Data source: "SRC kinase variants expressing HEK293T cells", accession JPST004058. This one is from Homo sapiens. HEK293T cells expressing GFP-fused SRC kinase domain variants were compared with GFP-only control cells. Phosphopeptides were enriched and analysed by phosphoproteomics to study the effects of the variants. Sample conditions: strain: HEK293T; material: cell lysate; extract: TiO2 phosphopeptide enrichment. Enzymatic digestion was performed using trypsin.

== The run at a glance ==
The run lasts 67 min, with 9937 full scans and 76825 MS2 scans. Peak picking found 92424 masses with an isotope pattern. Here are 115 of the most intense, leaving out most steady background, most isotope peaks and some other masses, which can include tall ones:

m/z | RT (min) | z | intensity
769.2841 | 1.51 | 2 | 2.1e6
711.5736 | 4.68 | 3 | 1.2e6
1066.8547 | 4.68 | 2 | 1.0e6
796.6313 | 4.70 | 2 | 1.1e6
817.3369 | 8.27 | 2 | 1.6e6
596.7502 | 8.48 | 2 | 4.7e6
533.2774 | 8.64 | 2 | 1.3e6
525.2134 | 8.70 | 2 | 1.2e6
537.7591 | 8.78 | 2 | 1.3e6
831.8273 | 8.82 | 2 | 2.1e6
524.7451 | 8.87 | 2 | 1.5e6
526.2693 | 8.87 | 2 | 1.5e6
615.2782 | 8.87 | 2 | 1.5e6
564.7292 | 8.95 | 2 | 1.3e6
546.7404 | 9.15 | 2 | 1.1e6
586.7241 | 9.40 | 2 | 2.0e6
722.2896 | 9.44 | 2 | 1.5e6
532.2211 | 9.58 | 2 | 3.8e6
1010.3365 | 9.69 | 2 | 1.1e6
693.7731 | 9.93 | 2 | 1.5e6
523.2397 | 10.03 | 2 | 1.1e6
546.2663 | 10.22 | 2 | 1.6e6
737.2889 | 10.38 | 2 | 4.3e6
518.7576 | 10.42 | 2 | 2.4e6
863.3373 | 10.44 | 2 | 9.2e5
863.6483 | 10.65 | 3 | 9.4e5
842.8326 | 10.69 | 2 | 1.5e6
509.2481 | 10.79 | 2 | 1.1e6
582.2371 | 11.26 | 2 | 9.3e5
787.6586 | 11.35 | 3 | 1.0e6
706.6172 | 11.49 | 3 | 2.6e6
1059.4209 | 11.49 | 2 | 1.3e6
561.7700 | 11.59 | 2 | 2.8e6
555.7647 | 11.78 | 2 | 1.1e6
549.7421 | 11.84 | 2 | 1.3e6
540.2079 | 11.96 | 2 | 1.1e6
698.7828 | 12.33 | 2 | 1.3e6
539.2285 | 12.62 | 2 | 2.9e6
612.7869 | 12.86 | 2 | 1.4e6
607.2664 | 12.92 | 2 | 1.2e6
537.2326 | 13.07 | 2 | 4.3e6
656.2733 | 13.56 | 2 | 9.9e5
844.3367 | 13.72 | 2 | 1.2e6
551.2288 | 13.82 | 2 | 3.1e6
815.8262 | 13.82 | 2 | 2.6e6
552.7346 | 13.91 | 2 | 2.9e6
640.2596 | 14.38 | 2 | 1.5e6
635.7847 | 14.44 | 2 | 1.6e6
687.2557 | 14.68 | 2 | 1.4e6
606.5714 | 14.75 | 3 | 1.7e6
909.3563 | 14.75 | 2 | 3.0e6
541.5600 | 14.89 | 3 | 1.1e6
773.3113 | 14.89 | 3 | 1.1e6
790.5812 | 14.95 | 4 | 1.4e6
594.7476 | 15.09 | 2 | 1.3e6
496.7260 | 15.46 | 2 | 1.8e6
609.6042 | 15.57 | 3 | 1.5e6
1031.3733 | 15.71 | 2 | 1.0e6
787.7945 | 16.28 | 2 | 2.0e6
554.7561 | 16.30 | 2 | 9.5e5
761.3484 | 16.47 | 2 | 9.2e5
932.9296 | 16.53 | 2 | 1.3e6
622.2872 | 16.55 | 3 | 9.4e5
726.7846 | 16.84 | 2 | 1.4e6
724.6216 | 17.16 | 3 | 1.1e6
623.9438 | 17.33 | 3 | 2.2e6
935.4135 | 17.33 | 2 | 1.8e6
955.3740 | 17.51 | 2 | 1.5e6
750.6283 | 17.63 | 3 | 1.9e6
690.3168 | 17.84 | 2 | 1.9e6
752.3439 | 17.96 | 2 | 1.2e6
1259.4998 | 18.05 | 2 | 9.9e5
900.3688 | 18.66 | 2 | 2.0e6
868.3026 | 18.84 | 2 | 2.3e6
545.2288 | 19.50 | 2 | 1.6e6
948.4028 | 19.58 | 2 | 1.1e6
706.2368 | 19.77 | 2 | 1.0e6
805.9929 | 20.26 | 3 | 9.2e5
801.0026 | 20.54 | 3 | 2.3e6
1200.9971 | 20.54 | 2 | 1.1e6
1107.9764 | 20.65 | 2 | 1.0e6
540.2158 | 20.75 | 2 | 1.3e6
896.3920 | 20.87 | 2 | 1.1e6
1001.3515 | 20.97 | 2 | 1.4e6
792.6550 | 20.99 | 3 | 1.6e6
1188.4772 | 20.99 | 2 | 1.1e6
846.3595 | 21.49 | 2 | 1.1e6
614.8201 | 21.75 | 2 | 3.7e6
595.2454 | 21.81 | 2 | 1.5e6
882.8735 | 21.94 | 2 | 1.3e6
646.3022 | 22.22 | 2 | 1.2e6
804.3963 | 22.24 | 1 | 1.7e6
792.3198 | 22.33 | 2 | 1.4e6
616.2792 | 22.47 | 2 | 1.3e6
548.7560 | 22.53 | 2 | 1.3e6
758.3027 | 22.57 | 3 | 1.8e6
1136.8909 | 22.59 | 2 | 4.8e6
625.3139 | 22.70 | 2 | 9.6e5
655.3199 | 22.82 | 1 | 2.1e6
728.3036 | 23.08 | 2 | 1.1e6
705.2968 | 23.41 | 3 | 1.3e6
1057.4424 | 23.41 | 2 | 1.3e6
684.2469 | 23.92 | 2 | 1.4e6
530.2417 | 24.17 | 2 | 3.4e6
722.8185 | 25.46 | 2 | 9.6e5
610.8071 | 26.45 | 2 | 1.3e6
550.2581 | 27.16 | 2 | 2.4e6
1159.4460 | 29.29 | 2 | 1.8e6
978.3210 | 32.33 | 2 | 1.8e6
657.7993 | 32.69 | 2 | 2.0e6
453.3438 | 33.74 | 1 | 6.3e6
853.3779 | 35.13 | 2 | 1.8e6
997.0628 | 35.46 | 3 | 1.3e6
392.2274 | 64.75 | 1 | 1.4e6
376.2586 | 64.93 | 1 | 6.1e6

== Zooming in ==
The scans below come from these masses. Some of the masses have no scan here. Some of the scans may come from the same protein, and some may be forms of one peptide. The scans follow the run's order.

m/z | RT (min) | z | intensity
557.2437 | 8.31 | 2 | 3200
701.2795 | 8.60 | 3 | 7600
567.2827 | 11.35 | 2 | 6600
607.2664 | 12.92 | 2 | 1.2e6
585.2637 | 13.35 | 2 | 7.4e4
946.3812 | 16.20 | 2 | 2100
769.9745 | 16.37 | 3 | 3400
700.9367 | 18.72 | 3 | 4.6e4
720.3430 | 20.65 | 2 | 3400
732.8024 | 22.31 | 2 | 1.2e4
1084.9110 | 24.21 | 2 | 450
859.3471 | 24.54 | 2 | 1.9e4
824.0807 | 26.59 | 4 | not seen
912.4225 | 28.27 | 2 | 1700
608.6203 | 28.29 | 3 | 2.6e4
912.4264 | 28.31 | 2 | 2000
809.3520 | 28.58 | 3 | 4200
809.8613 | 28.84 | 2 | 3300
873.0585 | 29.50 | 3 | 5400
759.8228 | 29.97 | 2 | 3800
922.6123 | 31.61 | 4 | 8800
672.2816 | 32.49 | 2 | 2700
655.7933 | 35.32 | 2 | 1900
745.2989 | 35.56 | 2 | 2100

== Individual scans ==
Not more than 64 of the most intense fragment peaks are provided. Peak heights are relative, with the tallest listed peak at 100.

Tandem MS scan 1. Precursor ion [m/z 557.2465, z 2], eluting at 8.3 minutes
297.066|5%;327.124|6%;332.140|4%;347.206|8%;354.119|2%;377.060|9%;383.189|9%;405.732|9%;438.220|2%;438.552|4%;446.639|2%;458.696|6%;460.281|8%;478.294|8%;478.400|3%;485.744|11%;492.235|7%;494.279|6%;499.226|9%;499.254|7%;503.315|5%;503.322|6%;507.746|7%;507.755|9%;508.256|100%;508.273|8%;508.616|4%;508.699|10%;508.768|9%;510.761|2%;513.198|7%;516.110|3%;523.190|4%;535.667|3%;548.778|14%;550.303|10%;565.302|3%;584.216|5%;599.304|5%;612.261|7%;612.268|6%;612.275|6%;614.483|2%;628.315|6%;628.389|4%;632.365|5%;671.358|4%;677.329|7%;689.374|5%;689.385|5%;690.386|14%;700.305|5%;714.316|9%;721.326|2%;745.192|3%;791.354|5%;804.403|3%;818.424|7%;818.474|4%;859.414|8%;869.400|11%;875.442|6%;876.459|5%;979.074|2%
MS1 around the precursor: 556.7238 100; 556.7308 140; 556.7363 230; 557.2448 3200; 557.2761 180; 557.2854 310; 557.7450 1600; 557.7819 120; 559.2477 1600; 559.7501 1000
What each peak is:
327.12 b4-H3PO4
438.22 y8++
503.32 y4
508.26 prec-H3PO4++
513.20 b6-H3PO4
612.26 b7-H3PO4
632.37 y5
689.39 y6
818.42 y7
869.40 b9-H3PO4
875.44 y8
Suggested sequence: S(ph)AGEGEVEKK
Confidence in the match: very high, 99%

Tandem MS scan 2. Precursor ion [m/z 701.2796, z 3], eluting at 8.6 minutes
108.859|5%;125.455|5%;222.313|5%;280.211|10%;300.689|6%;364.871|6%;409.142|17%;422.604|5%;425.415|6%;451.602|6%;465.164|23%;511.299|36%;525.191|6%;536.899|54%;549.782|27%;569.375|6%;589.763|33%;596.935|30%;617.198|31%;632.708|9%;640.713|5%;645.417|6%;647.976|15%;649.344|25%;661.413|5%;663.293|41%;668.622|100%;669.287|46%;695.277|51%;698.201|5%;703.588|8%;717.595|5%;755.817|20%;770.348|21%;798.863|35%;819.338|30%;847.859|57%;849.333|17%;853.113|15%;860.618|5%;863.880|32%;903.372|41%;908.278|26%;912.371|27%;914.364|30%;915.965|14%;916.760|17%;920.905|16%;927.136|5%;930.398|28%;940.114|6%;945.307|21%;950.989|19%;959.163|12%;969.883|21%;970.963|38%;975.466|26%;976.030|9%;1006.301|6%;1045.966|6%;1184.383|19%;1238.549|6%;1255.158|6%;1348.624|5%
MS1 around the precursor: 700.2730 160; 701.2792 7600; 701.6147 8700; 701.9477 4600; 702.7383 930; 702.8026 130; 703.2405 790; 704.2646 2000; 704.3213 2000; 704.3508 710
What each peak is:
465.16 b4
668.62 prec-H3PO4+++
695.28 prec-H2O+++
770.35 y15-H3PO4++
798.86 y16-H3PO4++
819.34 y15++
847.86 y16++
903.37 y17-H2O++
912.37 y17++
920.91 y18-H3PO4++
969.88 y18++
Suggested sequence: YDEGSGGS(ph)GDEGRDEAHKR
Confidence in the match: very low, 35%
Other contenders: YDEGS(ph)GGSGDEGRDEAHKR (very low, 20%)

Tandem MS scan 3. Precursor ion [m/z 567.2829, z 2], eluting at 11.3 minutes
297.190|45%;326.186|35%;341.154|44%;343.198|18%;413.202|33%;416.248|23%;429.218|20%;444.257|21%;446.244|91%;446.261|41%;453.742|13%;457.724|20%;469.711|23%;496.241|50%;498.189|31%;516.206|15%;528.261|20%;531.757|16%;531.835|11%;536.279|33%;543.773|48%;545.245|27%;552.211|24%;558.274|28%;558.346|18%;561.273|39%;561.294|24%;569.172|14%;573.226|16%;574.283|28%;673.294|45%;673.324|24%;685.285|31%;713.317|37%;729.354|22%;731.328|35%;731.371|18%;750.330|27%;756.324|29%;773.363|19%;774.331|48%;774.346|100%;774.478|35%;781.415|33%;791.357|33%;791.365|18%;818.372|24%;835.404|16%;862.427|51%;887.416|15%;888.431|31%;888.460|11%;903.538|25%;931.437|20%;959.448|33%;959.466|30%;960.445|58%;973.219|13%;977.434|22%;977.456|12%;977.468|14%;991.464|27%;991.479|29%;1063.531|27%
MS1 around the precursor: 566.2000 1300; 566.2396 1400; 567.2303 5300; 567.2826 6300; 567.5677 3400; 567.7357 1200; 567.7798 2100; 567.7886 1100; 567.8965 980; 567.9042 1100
What each peak is:
343.20 b4
429.22 y3-NH3
446.24 y3
496.24 y8++
516.21 internal-EDRD
531.76 y9++
558.27 prec-H2O++
561.27 y4
673.29 y5-NH3
773.36 y6-H2O
774.33 y6-NH3
791.37 y6
887.42 y7-NH3
959.45 b9
991.48 y8
Suggested sequence: AASLTEDRDR
Confidence in the match: very high, 99%

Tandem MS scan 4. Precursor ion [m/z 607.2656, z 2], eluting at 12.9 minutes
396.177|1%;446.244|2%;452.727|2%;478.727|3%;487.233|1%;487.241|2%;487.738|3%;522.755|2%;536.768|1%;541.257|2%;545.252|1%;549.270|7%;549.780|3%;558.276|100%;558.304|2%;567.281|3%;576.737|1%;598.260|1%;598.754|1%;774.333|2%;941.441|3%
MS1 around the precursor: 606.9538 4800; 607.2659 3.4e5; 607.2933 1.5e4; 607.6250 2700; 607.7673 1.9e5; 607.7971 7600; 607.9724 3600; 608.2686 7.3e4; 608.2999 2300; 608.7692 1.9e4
What each peak is:
446.24 y3
452.73 y7++
487.24 y8-H3PO4++
522.76 y9-H3PO4++
558.28 prec-H3PO4++
598.26 prec-H2O++
598.75 prec-NH3++
774.33 y6-NH3
941.44 b9-H3PO4
Suggested sequence: AAS(ph)LTEDRDR
Confidence in the match: very high, 99%

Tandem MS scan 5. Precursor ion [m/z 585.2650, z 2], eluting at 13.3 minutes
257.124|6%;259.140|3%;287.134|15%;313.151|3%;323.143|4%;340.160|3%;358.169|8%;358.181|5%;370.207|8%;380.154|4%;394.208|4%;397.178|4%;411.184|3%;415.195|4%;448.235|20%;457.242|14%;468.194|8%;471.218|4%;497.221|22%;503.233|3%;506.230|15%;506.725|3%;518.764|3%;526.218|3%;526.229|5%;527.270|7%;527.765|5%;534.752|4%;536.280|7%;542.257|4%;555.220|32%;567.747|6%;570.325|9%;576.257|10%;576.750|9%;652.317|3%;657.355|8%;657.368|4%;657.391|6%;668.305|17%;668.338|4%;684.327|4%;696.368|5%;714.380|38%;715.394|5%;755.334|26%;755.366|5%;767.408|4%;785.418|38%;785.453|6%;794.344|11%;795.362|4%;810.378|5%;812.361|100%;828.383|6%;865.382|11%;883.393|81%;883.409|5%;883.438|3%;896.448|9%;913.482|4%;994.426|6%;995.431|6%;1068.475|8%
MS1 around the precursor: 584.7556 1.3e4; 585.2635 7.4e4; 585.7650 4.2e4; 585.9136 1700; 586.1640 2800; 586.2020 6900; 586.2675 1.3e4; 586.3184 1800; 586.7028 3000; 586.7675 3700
What each peak is:
257.12 internal-GQA
259.14 a3
287.13 b3
340.16 b4-H2O
358.17 b4
370.21 y4-H3PO4
397.18 b5-H2O
415.20 b5
457.24 y5-H3PO4
468.19 y4
497.22 y10-H2O++
506.23 y10++
526.23 y11-NH3++
536.28 prec-H3PO4++
555.22 y5
570.33 y6-H3PO4
576.26 prec-H2O++
576.75 prec-NH3++
657.36 y7-H3PO4
668.31 y6
684.33 b8-H2O
714.38 y8-H3PO4
755.33 y7
785.42 y9-H3PO4
794.34 y8-H2O
812.36 y8
828.38 b10-H3PO4
865.38 y9-H2O
883.39 y9
913.48 y10-H3PO4
994.43 y10-NH3
995.43 y10-NH3 iso1
1068.48 y11
Suggested sequence: TGQAGSLSGS(ph)PK
Confidence in the match: high, 90%

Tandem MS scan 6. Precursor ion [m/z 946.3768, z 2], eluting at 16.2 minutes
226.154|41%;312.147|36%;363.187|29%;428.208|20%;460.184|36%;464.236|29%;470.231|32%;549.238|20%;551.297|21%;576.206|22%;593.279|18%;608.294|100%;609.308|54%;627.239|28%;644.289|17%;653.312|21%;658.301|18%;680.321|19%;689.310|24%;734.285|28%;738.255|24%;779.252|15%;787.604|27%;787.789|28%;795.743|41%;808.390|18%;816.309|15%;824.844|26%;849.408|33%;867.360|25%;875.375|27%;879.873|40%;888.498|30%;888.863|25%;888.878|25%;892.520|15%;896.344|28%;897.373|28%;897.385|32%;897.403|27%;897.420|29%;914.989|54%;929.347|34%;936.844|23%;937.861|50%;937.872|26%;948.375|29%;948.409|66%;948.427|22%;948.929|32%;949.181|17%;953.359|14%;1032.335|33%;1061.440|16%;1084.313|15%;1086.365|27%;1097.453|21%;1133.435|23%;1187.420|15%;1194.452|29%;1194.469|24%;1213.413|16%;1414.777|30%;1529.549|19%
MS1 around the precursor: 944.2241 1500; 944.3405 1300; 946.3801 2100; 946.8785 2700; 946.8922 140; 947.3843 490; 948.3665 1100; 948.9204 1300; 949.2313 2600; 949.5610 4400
What each peak is:
363.19 y3
464.24 y4
470.23 b5-H3PO4
608.29 y6
779.25 b7-NH3
897.39 prec-H3PO4++
937.86 prec-NH3++
1213.41 b11
1529.55 b15
Suggested sequence: ADTS(ph)LNNC(cam)EGAAGSTSEK
Confidence in the match: moderate, 75%
Other contenders: ADT(ph)SLNNC(cam)EGAAGSTSEK (very low, 10%)

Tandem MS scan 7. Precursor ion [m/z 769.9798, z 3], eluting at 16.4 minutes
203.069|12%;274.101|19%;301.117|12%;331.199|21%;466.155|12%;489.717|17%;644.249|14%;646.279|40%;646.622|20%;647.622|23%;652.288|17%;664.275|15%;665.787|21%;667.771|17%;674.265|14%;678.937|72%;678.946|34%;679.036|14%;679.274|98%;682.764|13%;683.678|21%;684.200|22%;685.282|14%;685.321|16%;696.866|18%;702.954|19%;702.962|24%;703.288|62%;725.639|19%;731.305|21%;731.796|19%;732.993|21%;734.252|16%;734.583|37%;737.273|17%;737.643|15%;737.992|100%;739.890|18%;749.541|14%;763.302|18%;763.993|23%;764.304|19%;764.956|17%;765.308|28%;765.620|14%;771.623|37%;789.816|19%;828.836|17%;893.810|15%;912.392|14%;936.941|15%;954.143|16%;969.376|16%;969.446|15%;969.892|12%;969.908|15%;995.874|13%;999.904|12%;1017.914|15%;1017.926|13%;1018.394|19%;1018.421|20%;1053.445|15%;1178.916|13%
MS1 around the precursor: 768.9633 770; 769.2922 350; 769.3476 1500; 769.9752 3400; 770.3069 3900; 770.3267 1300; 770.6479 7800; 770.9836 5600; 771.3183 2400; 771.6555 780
What each peak is:
679.27 y17+++
764.30 prec-NH3+++
969.38 y8
1018.39 y17++
Suggested sequence: QSGGISDFC(cam)QQMTDKC(cam)TTDE
Confidence in the match: very low, 10%
Other contenders: SDAPDSTGDQPGLHQDNS(ph)SNGK via the M+1 peak (very low, 10%); SDAPDSTGDQPGLHQDNSS(ph)NGK via the M+1 peak (very low, 10%); SDAPDSTGDQPGLHQDNS(ph)SN(deam)GK (very low, 5%)

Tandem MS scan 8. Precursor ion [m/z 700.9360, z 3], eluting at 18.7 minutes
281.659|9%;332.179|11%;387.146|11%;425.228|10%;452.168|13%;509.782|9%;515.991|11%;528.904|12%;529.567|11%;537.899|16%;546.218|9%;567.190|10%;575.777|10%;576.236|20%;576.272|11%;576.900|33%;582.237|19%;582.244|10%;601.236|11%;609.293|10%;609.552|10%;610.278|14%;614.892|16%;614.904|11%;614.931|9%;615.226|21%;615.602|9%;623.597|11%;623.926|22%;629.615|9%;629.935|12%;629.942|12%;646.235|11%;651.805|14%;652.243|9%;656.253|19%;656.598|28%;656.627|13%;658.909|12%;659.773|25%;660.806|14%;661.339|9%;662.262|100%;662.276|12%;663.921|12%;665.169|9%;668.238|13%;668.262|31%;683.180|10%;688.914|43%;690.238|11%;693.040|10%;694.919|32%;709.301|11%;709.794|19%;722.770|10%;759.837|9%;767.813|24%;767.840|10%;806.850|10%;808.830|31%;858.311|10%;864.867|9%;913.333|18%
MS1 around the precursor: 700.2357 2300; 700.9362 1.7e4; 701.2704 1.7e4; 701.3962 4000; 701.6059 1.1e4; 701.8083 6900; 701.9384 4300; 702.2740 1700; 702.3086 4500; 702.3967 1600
What each peak is:
281.66 y4++
332.18 y5++
387.15 b3
425.23 y7++
575.78 y10++
610.28 y11-H3PO4++
614.89 y15+++
615.23 y15+++ iso1
660.81 y12-H3PO4++
665.17 b5-H2O
668.26 prec-H3PO4+++
683.18 b5
694.92 prec-H2O+++
709.79 y12++
808.83 y14-H3PO4++
913.33 y15-NH3++
Suggested sequence: EEQT(ph)DTS(ph)DGESVTHHIR
Confidence in the match: moderate, 80%
Other contenders: EEQT(ph)DT(ph)SDGESVTHHIR (very low, 5%)

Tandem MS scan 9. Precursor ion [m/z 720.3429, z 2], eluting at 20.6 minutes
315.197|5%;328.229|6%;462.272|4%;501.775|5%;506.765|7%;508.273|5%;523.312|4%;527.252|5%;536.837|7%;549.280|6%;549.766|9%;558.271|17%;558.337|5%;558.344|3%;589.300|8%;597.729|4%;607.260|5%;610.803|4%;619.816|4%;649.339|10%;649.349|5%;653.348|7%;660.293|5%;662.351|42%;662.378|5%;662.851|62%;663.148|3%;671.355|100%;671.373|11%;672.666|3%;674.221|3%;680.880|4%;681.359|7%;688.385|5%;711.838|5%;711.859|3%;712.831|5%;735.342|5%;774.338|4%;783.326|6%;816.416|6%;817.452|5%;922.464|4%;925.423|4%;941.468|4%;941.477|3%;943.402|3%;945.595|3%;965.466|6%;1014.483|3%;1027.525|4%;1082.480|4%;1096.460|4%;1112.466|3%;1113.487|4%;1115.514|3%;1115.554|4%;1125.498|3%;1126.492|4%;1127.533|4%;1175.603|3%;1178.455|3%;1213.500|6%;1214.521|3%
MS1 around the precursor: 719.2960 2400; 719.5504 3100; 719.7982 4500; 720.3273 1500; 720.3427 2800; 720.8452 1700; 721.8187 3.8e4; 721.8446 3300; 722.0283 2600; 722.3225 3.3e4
What each peak is:
315.20 y3
328.23 b3
558.27 y10-H3PO4++
558.34 y5
607.26 y10++
671.36 prec-H3PO4++
711.84 prec-NH3++
816.42 y7
1014.48 y9-H3PO4
1027.53 b9-H3PO4
1112.47 y9
1115.51 y10-H3PO4
1125.50 b9
1213.50 y10
Suggested sequence: LITS(ph)EEERSPAK
Confidence in the match: high, 85%

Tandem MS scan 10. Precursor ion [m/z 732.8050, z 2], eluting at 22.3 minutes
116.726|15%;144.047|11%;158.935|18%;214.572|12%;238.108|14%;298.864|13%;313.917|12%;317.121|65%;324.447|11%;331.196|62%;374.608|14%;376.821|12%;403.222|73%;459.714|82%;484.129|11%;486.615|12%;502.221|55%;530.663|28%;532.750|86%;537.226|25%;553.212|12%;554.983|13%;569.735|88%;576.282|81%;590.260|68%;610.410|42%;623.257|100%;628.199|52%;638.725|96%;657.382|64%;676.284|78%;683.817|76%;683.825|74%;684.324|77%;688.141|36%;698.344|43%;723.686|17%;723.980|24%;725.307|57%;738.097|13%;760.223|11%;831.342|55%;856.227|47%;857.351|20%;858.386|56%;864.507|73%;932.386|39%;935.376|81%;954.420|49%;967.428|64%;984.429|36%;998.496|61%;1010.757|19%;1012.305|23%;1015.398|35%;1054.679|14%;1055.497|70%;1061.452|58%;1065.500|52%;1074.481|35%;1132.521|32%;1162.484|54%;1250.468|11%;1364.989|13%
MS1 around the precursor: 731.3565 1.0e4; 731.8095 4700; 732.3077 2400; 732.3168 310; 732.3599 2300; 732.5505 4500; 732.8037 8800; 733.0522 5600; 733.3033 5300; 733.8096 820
What each peak is:
403.22 y3
532.75 y10-H3PO4++
537.23 b5
590.26 b6-H2O
623.26 y11-H2O++
683.82 prec-H3PO4++
684.32 prec-H3PO4++ iso1
857.35 y7
1015.40 y9
1162.48 y10
Suggested sequence: NSTFSAS(ph)GETVER
Confidence in the match: moderate, 70%
Other contenders: NSTFS(ph)ASGETVER (very low, 10%)

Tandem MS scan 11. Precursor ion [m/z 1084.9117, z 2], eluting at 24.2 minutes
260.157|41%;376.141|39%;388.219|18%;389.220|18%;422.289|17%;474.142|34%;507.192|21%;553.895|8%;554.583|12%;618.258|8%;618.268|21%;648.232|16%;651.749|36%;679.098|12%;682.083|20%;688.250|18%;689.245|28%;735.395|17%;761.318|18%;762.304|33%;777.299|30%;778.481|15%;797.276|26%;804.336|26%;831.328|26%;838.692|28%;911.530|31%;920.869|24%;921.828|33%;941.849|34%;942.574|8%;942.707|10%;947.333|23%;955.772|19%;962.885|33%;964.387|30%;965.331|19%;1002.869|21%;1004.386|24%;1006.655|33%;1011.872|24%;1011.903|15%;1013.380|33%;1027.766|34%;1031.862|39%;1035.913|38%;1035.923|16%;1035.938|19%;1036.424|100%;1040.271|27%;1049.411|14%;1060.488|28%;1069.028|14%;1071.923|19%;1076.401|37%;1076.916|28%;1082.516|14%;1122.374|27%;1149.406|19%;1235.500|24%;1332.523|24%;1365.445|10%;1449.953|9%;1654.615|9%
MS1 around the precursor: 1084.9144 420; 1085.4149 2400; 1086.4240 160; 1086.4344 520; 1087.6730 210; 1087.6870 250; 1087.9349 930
What each peak is:
260.16 y2
388.22 y4
618.27 y6
804.34 y8
962.89 b18-H3PO4++
1002.87 b18-H2O++
1011.87 b18++
1035.92 prec-H3PO4++
1076.40 prec-NH3++
1149.41 b9
1235.50 y12
Suggested sequence: S(ph)EEELEHSQDTDADDGALQ
Confidence in the match: moderate, 65%
Other contenders: SEEELEHS(ph)QDTDADDGALQ (very low, 10%)

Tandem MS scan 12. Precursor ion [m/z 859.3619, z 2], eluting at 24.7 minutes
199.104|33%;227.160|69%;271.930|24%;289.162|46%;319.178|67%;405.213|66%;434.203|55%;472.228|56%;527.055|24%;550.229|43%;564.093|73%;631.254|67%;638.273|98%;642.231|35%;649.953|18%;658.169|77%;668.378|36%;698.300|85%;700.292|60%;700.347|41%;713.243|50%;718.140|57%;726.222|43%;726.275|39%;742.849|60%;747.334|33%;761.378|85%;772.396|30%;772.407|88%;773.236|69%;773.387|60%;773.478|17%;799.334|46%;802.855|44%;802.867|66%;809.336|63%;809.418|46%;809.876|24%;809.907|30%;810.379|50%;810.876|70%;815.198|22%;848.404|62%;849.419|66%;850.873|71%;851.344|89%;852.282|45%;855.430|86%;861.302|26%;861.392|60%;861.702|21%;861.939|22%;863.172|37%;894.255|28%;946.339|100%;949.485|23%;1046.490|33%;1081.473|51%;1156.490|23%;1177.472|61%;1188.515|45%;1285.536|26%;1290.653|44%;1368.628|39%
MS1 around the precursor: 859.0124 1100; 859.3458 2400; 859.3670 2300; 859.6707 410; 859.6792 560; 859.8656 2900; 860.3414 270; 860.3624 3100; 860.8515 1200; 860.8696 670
What each peak is:
199.10 b2
319.18 y3
434.20 y4
550.23 b5
772.40 y7
810.38 prec-H3PO4++
810.88 prec-H3PO4++ iso1
855.43 y8-H3PO4
946.34 b8
1081.47 y9
1156.49 b10
Suggested sequence: TPMYGSQT(ph)PLQDGSR
Confidence in the match: moderate, 75%
Other contenders: TPMY(ph)GSQTPLQDGSR (very low, 10%)

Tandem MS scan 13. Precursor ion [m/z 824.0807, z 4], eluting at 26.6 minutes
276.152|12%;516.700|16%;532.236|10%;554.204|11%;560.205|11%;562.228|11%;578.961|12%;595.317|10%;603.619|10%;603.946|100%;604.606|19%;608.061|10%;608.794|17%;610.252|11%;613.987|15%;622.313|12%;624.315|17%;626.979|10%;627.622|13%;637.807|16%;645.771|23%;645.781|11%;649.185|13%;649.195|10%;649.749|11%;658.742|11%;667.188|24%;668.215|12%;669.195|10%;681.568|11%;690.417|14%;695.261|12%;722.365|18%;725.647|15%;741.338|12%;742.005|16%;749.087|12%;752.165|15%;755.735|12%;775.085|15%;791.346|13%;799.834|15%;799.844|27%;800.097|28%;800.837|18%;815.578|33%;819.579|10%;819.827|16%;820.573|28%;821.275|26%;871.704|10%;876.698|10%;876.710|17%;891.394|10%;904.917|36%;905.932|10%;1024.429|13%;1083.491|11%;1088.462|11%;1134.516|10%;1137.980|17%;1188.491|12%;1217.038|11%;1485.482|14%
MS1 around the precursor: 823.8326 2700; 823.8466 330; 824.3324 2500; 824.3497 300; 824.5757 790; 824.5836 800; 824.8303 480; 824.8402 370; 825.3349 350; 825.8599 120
What each peak is:
276.15 y2
562.23 internal-PST(ph)PV
603.62 y17+++
624.32 y12++
649.19 b6-H2O
658.74 b14-H3PO4++
667.19 b6
722.37 y14++
819.58 prec-H2O++++
819.83 prec-NH3++++
821.28 b8
904.92 y17++
1134.52 y11
1188.49 y23++
1485.48 b15
Suggested sequence: SHMSGS(ph)PGPGGS(ph)NTAPST(ph)PVIGGSDKPGMEEK
Confidence in the match: very low, 10%
Other contenders: SHMS(ph)GSPGPGGS(ph)NTAPST(ph)PVIGGSDKPGMEEK (very low, 10%); S(ph)HMSGSPGPGGS(ph)NTAPST(ph)PVIGGSDKPGMEEK (very low, 10%); SHMSGS(ph)PGPGGSNT(ph)APST(ph)PVIGGSDKPGMEEK (very low, 5%)

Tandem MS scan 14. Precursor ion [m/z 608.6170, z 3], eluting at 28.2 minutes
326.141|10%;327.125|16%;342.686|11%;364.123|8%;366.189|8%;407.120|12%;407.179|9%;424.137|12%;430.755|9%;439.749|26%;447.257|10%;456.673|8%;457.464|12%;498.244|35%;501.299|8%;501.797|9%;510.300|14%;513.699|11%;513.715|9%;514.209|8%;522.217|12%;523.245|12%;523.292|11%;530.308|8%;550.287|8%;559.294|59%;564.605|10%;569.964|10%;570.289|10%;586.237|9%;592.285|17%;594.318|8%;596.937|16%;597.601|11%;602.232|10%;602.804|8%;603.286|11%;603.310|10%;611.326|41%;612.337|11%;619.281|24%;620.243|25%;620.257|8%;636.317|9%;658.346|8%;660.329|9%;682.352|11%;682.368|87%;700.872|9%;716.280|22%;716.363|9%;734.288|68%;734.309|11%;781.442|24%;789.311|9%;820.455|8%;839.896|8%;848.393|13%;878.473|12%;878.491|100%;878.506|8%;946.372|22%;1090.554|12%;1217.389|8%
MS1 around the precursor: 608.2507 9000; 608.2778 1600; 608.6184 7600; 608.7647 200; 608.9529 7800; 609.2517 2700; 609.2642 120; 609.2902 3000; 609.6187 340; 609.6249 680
What each peak is:
326.14 b3-H3PO4
366.19 y3-NH3
439.75 y8++
498.24 y4
602.23 b5-H2O
602.80 y11++
603.31 y11++ iso1
611.33 y5
620.24 b5
636.32 b6-H3PO4
682.37 y6
700.87 y13++
716.28 b6-H2O
734.29 b6
781.44 y7
839.90 y15-NH3++
848.39 y15++
878.49 y8
946.37 b8
1090.55 y10
Suggested sequence: QQS(ph)PVNPDPVALDAHR
Confidence in the match: high, 90%

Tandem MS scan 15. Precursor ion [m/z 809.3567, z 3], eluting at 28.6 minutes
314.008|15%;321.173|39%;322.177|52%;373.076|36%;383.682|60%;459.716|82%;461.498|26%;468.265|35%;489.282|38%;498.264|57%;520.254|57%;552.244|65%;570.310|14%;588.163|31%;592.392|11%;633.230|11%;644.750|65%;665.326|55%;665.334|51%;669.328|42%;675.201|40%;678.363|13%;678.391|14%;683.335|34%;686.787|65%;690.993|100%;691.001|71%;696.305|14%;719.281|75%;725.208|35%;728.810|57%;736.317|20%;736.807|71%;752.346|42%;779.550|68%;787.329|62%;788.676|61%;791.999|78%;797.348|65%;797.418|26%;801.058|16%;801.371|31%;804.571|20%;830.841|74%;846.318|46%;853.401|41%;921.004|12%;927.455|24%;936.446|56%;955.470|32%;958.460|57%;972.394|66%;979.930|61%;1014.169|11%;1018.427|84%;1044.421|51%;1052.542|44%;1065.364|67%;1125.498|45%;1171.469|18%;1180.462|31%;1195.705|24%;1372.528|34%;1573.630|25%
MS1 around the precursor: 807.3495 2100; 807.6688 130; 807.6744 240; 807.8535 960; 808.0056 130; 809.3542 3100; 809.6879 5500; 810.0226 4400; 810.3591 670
What each peak is:
321.17 y3
383.68 b7++
552.24 b5
665.33 b6
736.81 y12++
787.33 y13++
830.84 y14++
853.40 b8
927.46 y8
936.45 b9-H2O
1044.42 b18-H2O++
1573.63 y13
Suggested sequence: HGDEIITSTTSNY(ph)ETQTFSSK
Confidence in the match: moderate, 75%
Other contenders: HGDEIITSTTS(ph)NYETQTFSSK (very low, 5%)

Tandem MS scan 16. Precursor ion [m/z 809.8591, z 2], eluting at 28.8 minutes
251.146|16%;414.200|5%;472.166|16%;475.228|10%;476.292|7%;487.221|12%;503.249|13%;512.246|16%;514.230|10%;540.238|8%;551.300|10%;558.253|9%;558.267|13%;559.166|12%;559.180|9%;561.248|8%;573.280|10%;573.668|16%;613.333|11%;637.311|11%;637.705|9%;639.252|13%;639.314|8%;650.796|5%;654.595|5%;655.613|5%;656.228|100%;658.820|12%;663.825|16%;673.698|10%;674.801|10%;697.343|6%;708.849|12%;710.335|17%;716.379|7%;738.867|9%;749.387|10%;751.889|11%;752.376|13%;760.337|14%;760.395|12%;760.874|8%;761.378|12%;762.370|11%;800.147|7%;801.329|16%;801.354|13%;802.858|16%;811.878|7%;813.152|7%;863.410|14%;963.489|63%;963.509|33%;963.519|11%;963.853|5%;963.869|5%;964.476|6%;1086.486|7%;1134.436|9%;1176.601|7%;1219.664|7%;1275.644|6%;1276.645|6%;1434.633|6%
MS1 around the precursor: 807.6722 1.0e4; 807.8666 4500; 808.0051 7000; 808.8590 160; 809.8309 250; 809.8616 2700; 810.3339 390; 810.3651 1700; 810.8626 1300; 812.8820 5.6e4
What each peak is:
251.15 b2
414.20 internal-AQDV
558.25 y6-H3PO4
559.18 y5
656.23 y6
749.39 b7
760.87 prec-H3PO4++
761.38 prec-H3PO4++ iso1
801.35 prec-NH3++
963.49 b9
1086.49 y11-H3PO4
1275.64 b12
1276.65 b12 iso1
Suggested sequence: LHLADAQDVPNTS(ph)AS
Confidence in the match: low, 45%
Other contenders: LHLADAQDVPNTSAS(ph) (very low, 35%); LHLADAQDVPNT(ph)SAS (very low, 5%)

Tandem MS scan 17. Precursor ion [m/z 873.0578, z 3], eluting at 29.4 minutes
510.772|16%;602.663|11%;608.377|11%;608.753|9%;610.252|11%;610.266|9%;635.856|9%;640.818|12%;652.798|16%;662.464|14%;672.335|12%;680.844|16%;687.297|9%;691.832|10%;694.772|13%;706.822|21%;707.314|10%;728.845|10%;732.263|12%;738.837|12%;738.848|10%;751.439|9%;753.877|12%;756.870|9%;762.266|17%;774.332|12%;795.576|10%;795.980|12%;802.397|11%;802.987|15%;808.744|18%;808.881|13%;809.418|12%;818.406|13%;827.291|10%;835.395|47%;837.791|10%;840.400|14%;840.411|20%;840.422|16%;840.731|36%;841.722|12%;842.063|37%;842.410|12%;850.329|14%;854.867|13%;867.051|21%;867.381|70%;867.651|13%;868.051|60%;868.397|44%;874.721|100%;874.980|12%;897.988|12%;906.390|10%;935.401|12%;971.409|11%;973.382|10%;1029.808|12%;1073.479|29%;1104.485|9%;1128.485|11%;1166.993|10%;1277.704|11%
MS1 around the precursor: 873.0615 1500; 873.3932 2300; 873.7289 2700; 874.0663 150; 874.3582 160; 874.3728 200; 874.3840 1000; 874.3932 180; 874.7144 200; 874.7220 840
What each peak is: none made
Suggested sequence: no reliable match

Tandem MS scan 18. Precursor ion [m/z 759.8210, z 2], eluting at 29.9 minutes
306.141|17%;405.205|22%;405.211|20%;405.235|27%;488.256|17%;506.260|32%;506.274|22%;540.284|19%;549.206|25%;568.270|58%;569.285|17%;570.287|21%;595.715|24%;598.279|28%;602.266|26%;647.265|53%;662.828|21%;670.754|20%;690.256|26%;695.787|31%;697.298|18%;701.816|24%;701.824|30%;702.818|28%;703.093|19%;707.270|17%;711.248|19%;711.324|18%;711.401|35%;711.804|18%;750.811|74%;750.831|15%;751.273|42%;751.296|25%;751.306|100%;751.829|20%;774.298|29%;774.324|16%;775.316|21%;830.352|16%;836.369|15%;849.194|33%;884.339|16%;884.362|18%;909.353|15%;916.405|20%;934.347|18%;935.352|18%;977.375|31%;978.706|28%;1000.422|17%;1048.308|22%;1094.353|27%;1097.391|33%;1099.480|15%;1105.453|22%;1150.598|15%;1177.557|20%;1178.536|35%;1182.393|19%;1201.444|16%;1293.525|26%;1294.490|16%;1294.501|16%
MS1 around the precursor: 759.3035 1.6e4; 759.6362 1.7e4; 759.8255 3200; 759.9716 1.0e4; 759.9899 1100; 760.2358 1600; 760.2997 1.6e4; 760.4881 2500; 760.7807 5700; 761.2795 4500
What each peak is:
306.14 b3-NH3
405.21 b4-NH3
488.26 y4-H2O
506.26 y4
549.21 y8++
568.27 b5-NH3
598.28 y10-H3PO4++
647.27 y10++
695.79 y11++
750.81 prec-H2O++
751.31 prec-NH3++
774.30 y6
836.37 y7-H3PO4
934.35 y7
935.35 y7 iso1
1097.39 y8
1293.53 y10
Suggested sequence: QPPVYC(cam)TS(ph)PDFK
Confidence in the match: high, 90%
Other contenders: QPPVYC(cam)T(ph)SPDFK (very low, 10%)

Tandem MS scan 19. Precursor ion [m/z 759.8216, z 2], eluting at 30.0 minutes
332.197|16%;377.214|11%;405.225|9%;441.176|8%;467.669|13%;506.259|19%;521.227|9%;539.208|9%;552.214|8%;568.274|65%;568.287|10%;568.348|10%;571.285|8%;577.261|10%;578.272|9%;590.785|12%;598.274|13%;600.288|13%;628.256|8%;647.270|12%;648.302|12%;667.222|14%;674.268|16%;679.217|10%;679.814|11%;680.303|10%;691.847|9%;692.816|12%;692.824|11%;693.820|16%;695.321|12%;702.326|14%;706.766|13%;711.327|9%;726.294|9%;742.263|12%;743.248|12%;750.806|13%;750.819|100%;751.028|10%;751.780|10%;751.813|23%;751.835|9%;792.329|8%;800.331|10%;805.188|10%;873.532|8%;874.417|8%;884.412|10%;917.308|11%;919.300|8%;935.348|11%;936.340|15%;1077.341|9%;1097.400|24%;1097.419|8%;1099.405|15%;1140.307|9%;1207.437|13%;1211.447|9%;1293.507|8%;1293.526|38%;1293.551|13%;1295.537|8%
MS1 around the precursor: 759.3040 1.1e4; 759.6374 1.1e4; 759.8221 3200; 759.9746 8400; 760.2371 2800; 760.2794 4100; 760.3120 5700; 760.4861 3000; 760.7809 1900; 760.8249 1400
Same precursor as scan 18 and at about the same time. The peaks in common include that scan's y4, y8, y10 and y10++.
What each peak is:
467.67 y7++
506.26 y4
568.27 b5-NH3
598.27 y10-H3PO4++
647.27 y10++
750.82 prec-H2O++
917.31 y7-NH3
1097.40 y8
1207.44 b10-H2O
1293.53 y10
Suggested sequence: QPPVYC(cam)TS(ph)PDFK
Confidence in the match: moderate, 75%
Other contenders: QPPVYC(cam)T(ph)SPDFK (very low, 15%)

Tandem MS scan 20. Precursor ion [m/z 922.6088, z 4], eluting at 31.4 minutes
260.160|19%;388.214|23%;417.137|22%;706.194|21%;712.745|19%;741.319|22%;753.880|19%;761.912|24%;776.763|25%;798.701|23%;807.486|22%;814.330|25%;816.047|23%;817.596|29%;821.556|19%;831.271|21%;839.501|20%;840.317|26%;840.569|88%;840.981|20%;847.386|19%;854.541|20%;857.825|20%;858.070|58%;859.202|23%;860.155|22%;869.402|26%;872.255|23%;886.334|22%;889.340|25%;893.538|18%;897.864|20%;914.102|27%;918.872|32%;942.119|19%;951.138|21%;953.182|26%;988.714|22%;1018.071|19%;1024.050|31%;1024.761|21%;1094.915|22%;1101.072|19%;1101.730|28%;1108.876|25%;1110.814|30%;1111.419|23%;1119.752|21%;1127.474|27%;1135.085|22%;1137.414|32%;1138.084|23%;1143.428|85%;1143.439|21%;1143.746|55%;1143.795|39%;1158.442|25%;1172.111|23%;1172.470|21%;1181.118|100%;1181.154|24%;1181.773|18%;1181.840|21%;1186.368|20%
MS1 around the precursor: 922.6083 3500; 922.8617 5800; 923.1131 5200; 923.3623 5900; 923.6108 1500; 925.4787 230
What each peak is:
260.16 y2
388.21 y4
1024.05 b26+++
1119.75 b29+++
1143.43 b30+++
1158.44 b19++
1181.12 b31+++
Suggested sequence: T(ph)RDDGDEEGLLTHS(ph)EEELEHSQDTDADDGALQ
Confidence in the match: very low, 10%
Other contenders: TRDDGDEEGLLT(ph)HS(ph)EEELEHSQDTDADDGALQ (very low, 10%); TRDDGDEEGLLTHS(ph)EEELEHS(ph)QDTDADDGALQ (very low, 10%); T(ph)RDDGDEEGLLT(ph)HSEEELEHSQDTDADDGALQ (very low, 5%)

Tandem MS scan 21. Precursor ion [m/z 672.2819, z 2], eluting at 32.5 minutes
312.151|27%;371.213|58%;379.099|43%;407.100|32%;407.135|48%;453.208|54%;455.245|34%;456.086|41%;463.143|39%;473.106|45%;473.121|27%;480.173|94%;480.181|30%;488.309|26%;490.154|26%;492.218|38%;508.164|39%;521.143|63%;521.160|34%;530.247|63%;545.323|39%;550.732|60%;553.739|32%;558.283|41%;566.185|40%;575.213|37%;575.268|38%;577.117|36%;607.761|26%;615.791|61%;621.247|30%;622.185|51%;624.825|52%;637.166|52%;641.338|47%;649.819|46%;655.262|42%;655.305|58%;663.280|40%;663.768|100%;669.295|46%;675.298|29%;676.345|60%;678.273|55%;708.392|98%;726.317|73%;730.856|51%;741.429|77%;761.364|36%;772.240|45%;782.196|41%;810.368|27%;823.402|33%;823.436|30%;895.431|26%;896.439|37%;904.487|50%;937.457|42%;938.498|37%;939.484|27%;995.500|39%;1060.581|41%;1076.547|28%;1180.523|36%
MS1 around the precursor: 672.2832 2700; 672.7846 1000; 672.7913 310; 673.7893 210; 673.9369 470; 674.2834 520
What each peak is:
379.10 a2
407.10 b2
488.31 y4
521.14 b3
545.32 y5
663.28 prec-H2O++
663.77 prec-NH3++
708.39 y6
782.20 b5-NH3
823.44 y7
937.46 y8
Suggested sequence: YY(ph)NDYGDIIK
Confidence in the match: high, 90%
Other contenders: Y(ph)YNDYGDIIK (very low, 10%)

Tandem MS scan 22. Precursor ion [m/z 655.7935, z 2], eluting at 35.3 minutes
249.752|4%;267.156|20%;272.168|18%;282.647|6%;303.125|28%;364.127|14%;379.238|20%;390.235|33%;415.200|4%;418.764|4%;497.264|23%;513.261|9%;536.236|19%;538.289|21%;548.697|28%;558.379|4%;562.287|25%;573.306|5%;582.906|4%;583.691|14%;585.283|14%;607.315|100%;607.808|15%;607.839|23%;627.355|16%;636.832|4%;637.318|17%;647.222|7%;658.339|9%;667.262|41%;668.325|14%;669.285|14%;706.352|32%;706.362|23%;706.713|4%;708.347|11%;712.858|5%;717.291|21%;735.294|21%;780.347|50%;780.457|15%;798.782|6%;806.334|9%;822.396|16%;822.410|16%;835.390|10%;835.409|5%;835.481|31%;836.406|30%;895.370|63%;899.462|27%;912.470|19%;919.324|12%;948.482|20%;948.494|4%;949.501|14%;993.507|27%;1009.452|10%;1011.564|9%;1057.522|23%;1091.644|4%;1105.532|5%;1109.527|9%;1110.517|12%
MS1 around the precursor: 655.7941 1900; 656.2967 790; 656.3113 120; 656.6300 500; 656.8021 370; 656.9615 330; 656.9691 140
What each peak is:
272.17 y2
303.13 b3
667.26 y5
780.35 y6
895.37 y7
1109.53 y9
Suggested sequence: SNTIDLPMS(ph)PR
Confidence in the match: very high, 99%

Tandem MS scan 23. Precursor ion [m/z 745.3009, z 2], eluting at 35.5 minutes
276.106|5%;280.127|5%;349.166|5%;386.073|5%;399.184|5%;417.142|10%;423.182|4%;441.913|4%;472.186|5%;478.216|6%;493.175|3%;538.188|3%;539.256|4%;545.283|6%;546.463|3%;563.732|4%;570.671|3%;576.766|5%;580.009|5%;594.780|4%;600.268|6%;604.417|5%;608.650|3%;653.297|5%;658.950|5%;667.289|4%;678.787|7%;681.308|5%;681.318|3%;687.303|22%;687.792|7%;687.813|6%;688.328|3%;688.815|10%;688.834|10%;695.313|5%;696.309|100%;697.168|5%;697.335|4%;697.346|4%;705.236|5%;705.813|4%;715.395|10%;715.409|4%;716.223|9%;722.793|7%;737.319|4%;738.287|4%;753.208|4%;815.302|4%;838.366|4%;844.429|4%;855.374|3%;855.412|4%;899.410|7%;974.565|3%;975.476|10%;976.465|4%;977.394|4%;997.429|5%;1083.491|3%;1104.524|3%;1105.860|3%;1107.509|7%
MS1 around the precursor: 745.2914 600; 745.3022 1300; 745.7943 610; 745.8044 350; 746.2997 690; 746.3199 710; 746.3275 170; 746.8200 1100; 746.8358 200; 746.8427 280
What each peak is:
386.07 b3
417.14 b4-H3PO4
545.28 y4
696.31 prec-H3PO4++
715.40 y6
844.43 y7
975.48 y8
1104.52 y9
Suggested sequence: S(ph)SMEMEGIFNHK
Confidence in the match: moderate, 75%
Other contenders: SS(ph)MEMEGIFNHK (very low, 15%)

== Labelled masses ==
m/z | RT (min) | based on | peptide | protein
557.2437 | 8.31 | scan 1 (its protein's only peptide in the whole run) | S(ph)AGEGEVEKK | CWC27 (rests on one peptide)
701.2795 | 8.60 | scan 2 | YDEGSGGS(ph)GDEGRDEAHKR (only a guess) | RECQL5, if the peptide is right
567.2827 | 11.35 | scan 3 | AASLTEDRDR | EIF4G1
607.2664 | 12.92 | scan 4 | AAS(ph)LTEDRDR | EIF4G1
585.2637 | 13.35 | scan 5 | TGQAGSLSGS(ph)PK | ZMYND8
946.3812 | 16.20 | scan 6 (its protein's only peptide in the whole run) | ADTS(ph)LNNC(cam)EGAAGSTSEK (site uncertain) | ZFAND5 (rests on one peptide)
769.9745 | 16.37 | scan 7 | QSGGISDFC(cam)QQMTDKC(cam)TTDE (only a guess) | -
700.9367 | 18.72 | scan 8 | EEQT(ph)DTS(ph)DGESVTHHIR (site uncertain) | GNL1
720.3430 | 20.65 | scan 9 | LITS(ph)EEERSPAK | TP53BP1
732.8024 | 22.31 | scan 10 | NSTFSAS(ph)GETVER (site uncertain) | WNK3
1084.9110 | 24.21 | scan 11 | S(ph)EEELEHSQDTDADDGALQ (uncertain) | RALY, if the peptide is right
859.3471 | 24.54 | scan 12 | TPMYGSQT(ph)PLQDGSR (site uncertain) | SUPT5H
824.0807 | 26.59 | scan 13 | SHMSGS(ph)PGPGGS(ph)NTAPST(ph)PVIGGSDKPGMEEK (only a guess) | ESYT2, if the peptide is right
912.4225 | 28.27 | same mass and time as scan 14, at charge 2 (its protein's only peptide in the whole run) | QQS(ph)PVNPDPVALDAHR | RUNX1T1 (rests on one peptide)
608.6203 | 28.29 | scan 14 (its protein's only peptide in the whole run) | QQS(ph)PVNPDPVALDAHR | RUNX1T1 (rests on one peptide)
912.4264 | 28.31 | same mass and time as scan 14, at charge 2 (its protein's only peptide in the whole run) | QQS(ph)PVNPDPVALDAHR | RUNX1T1 (rests on one peptide)
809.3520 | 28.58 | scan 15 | HGDEIITSTTSNY(ph)ETQTFSSK (site uncertain) | PRPF8
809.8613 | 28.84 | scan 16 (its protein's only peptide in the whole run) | LHLADAQDVPNTS(ph)AS (site uncertain) | CCDC28A (rests on one peptide)
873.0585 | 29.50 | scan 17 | unknown | -
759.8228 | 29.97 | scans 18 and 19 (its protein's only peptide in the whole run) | QPPVYC(cam)TS(ph)PDFK (site uncertain) | ASH1L (rests on one peptide)
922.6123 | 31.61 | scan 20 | T(ph)RDDGDEEGLLTHS(ph)EEELEHSQDTDADDGALQ (only a guess) | RALY, if the peptide is right
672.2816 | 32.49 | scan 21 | YY(ph)NDYGDIIK (site uncertain) | STAG1 (or a close relative)
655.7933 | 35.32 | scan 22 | SNTIDLPMS(ph)PR | STAT3
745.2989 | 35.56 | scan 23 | S(ph)SMEMEGIFNHK (site uncertain) | TRIO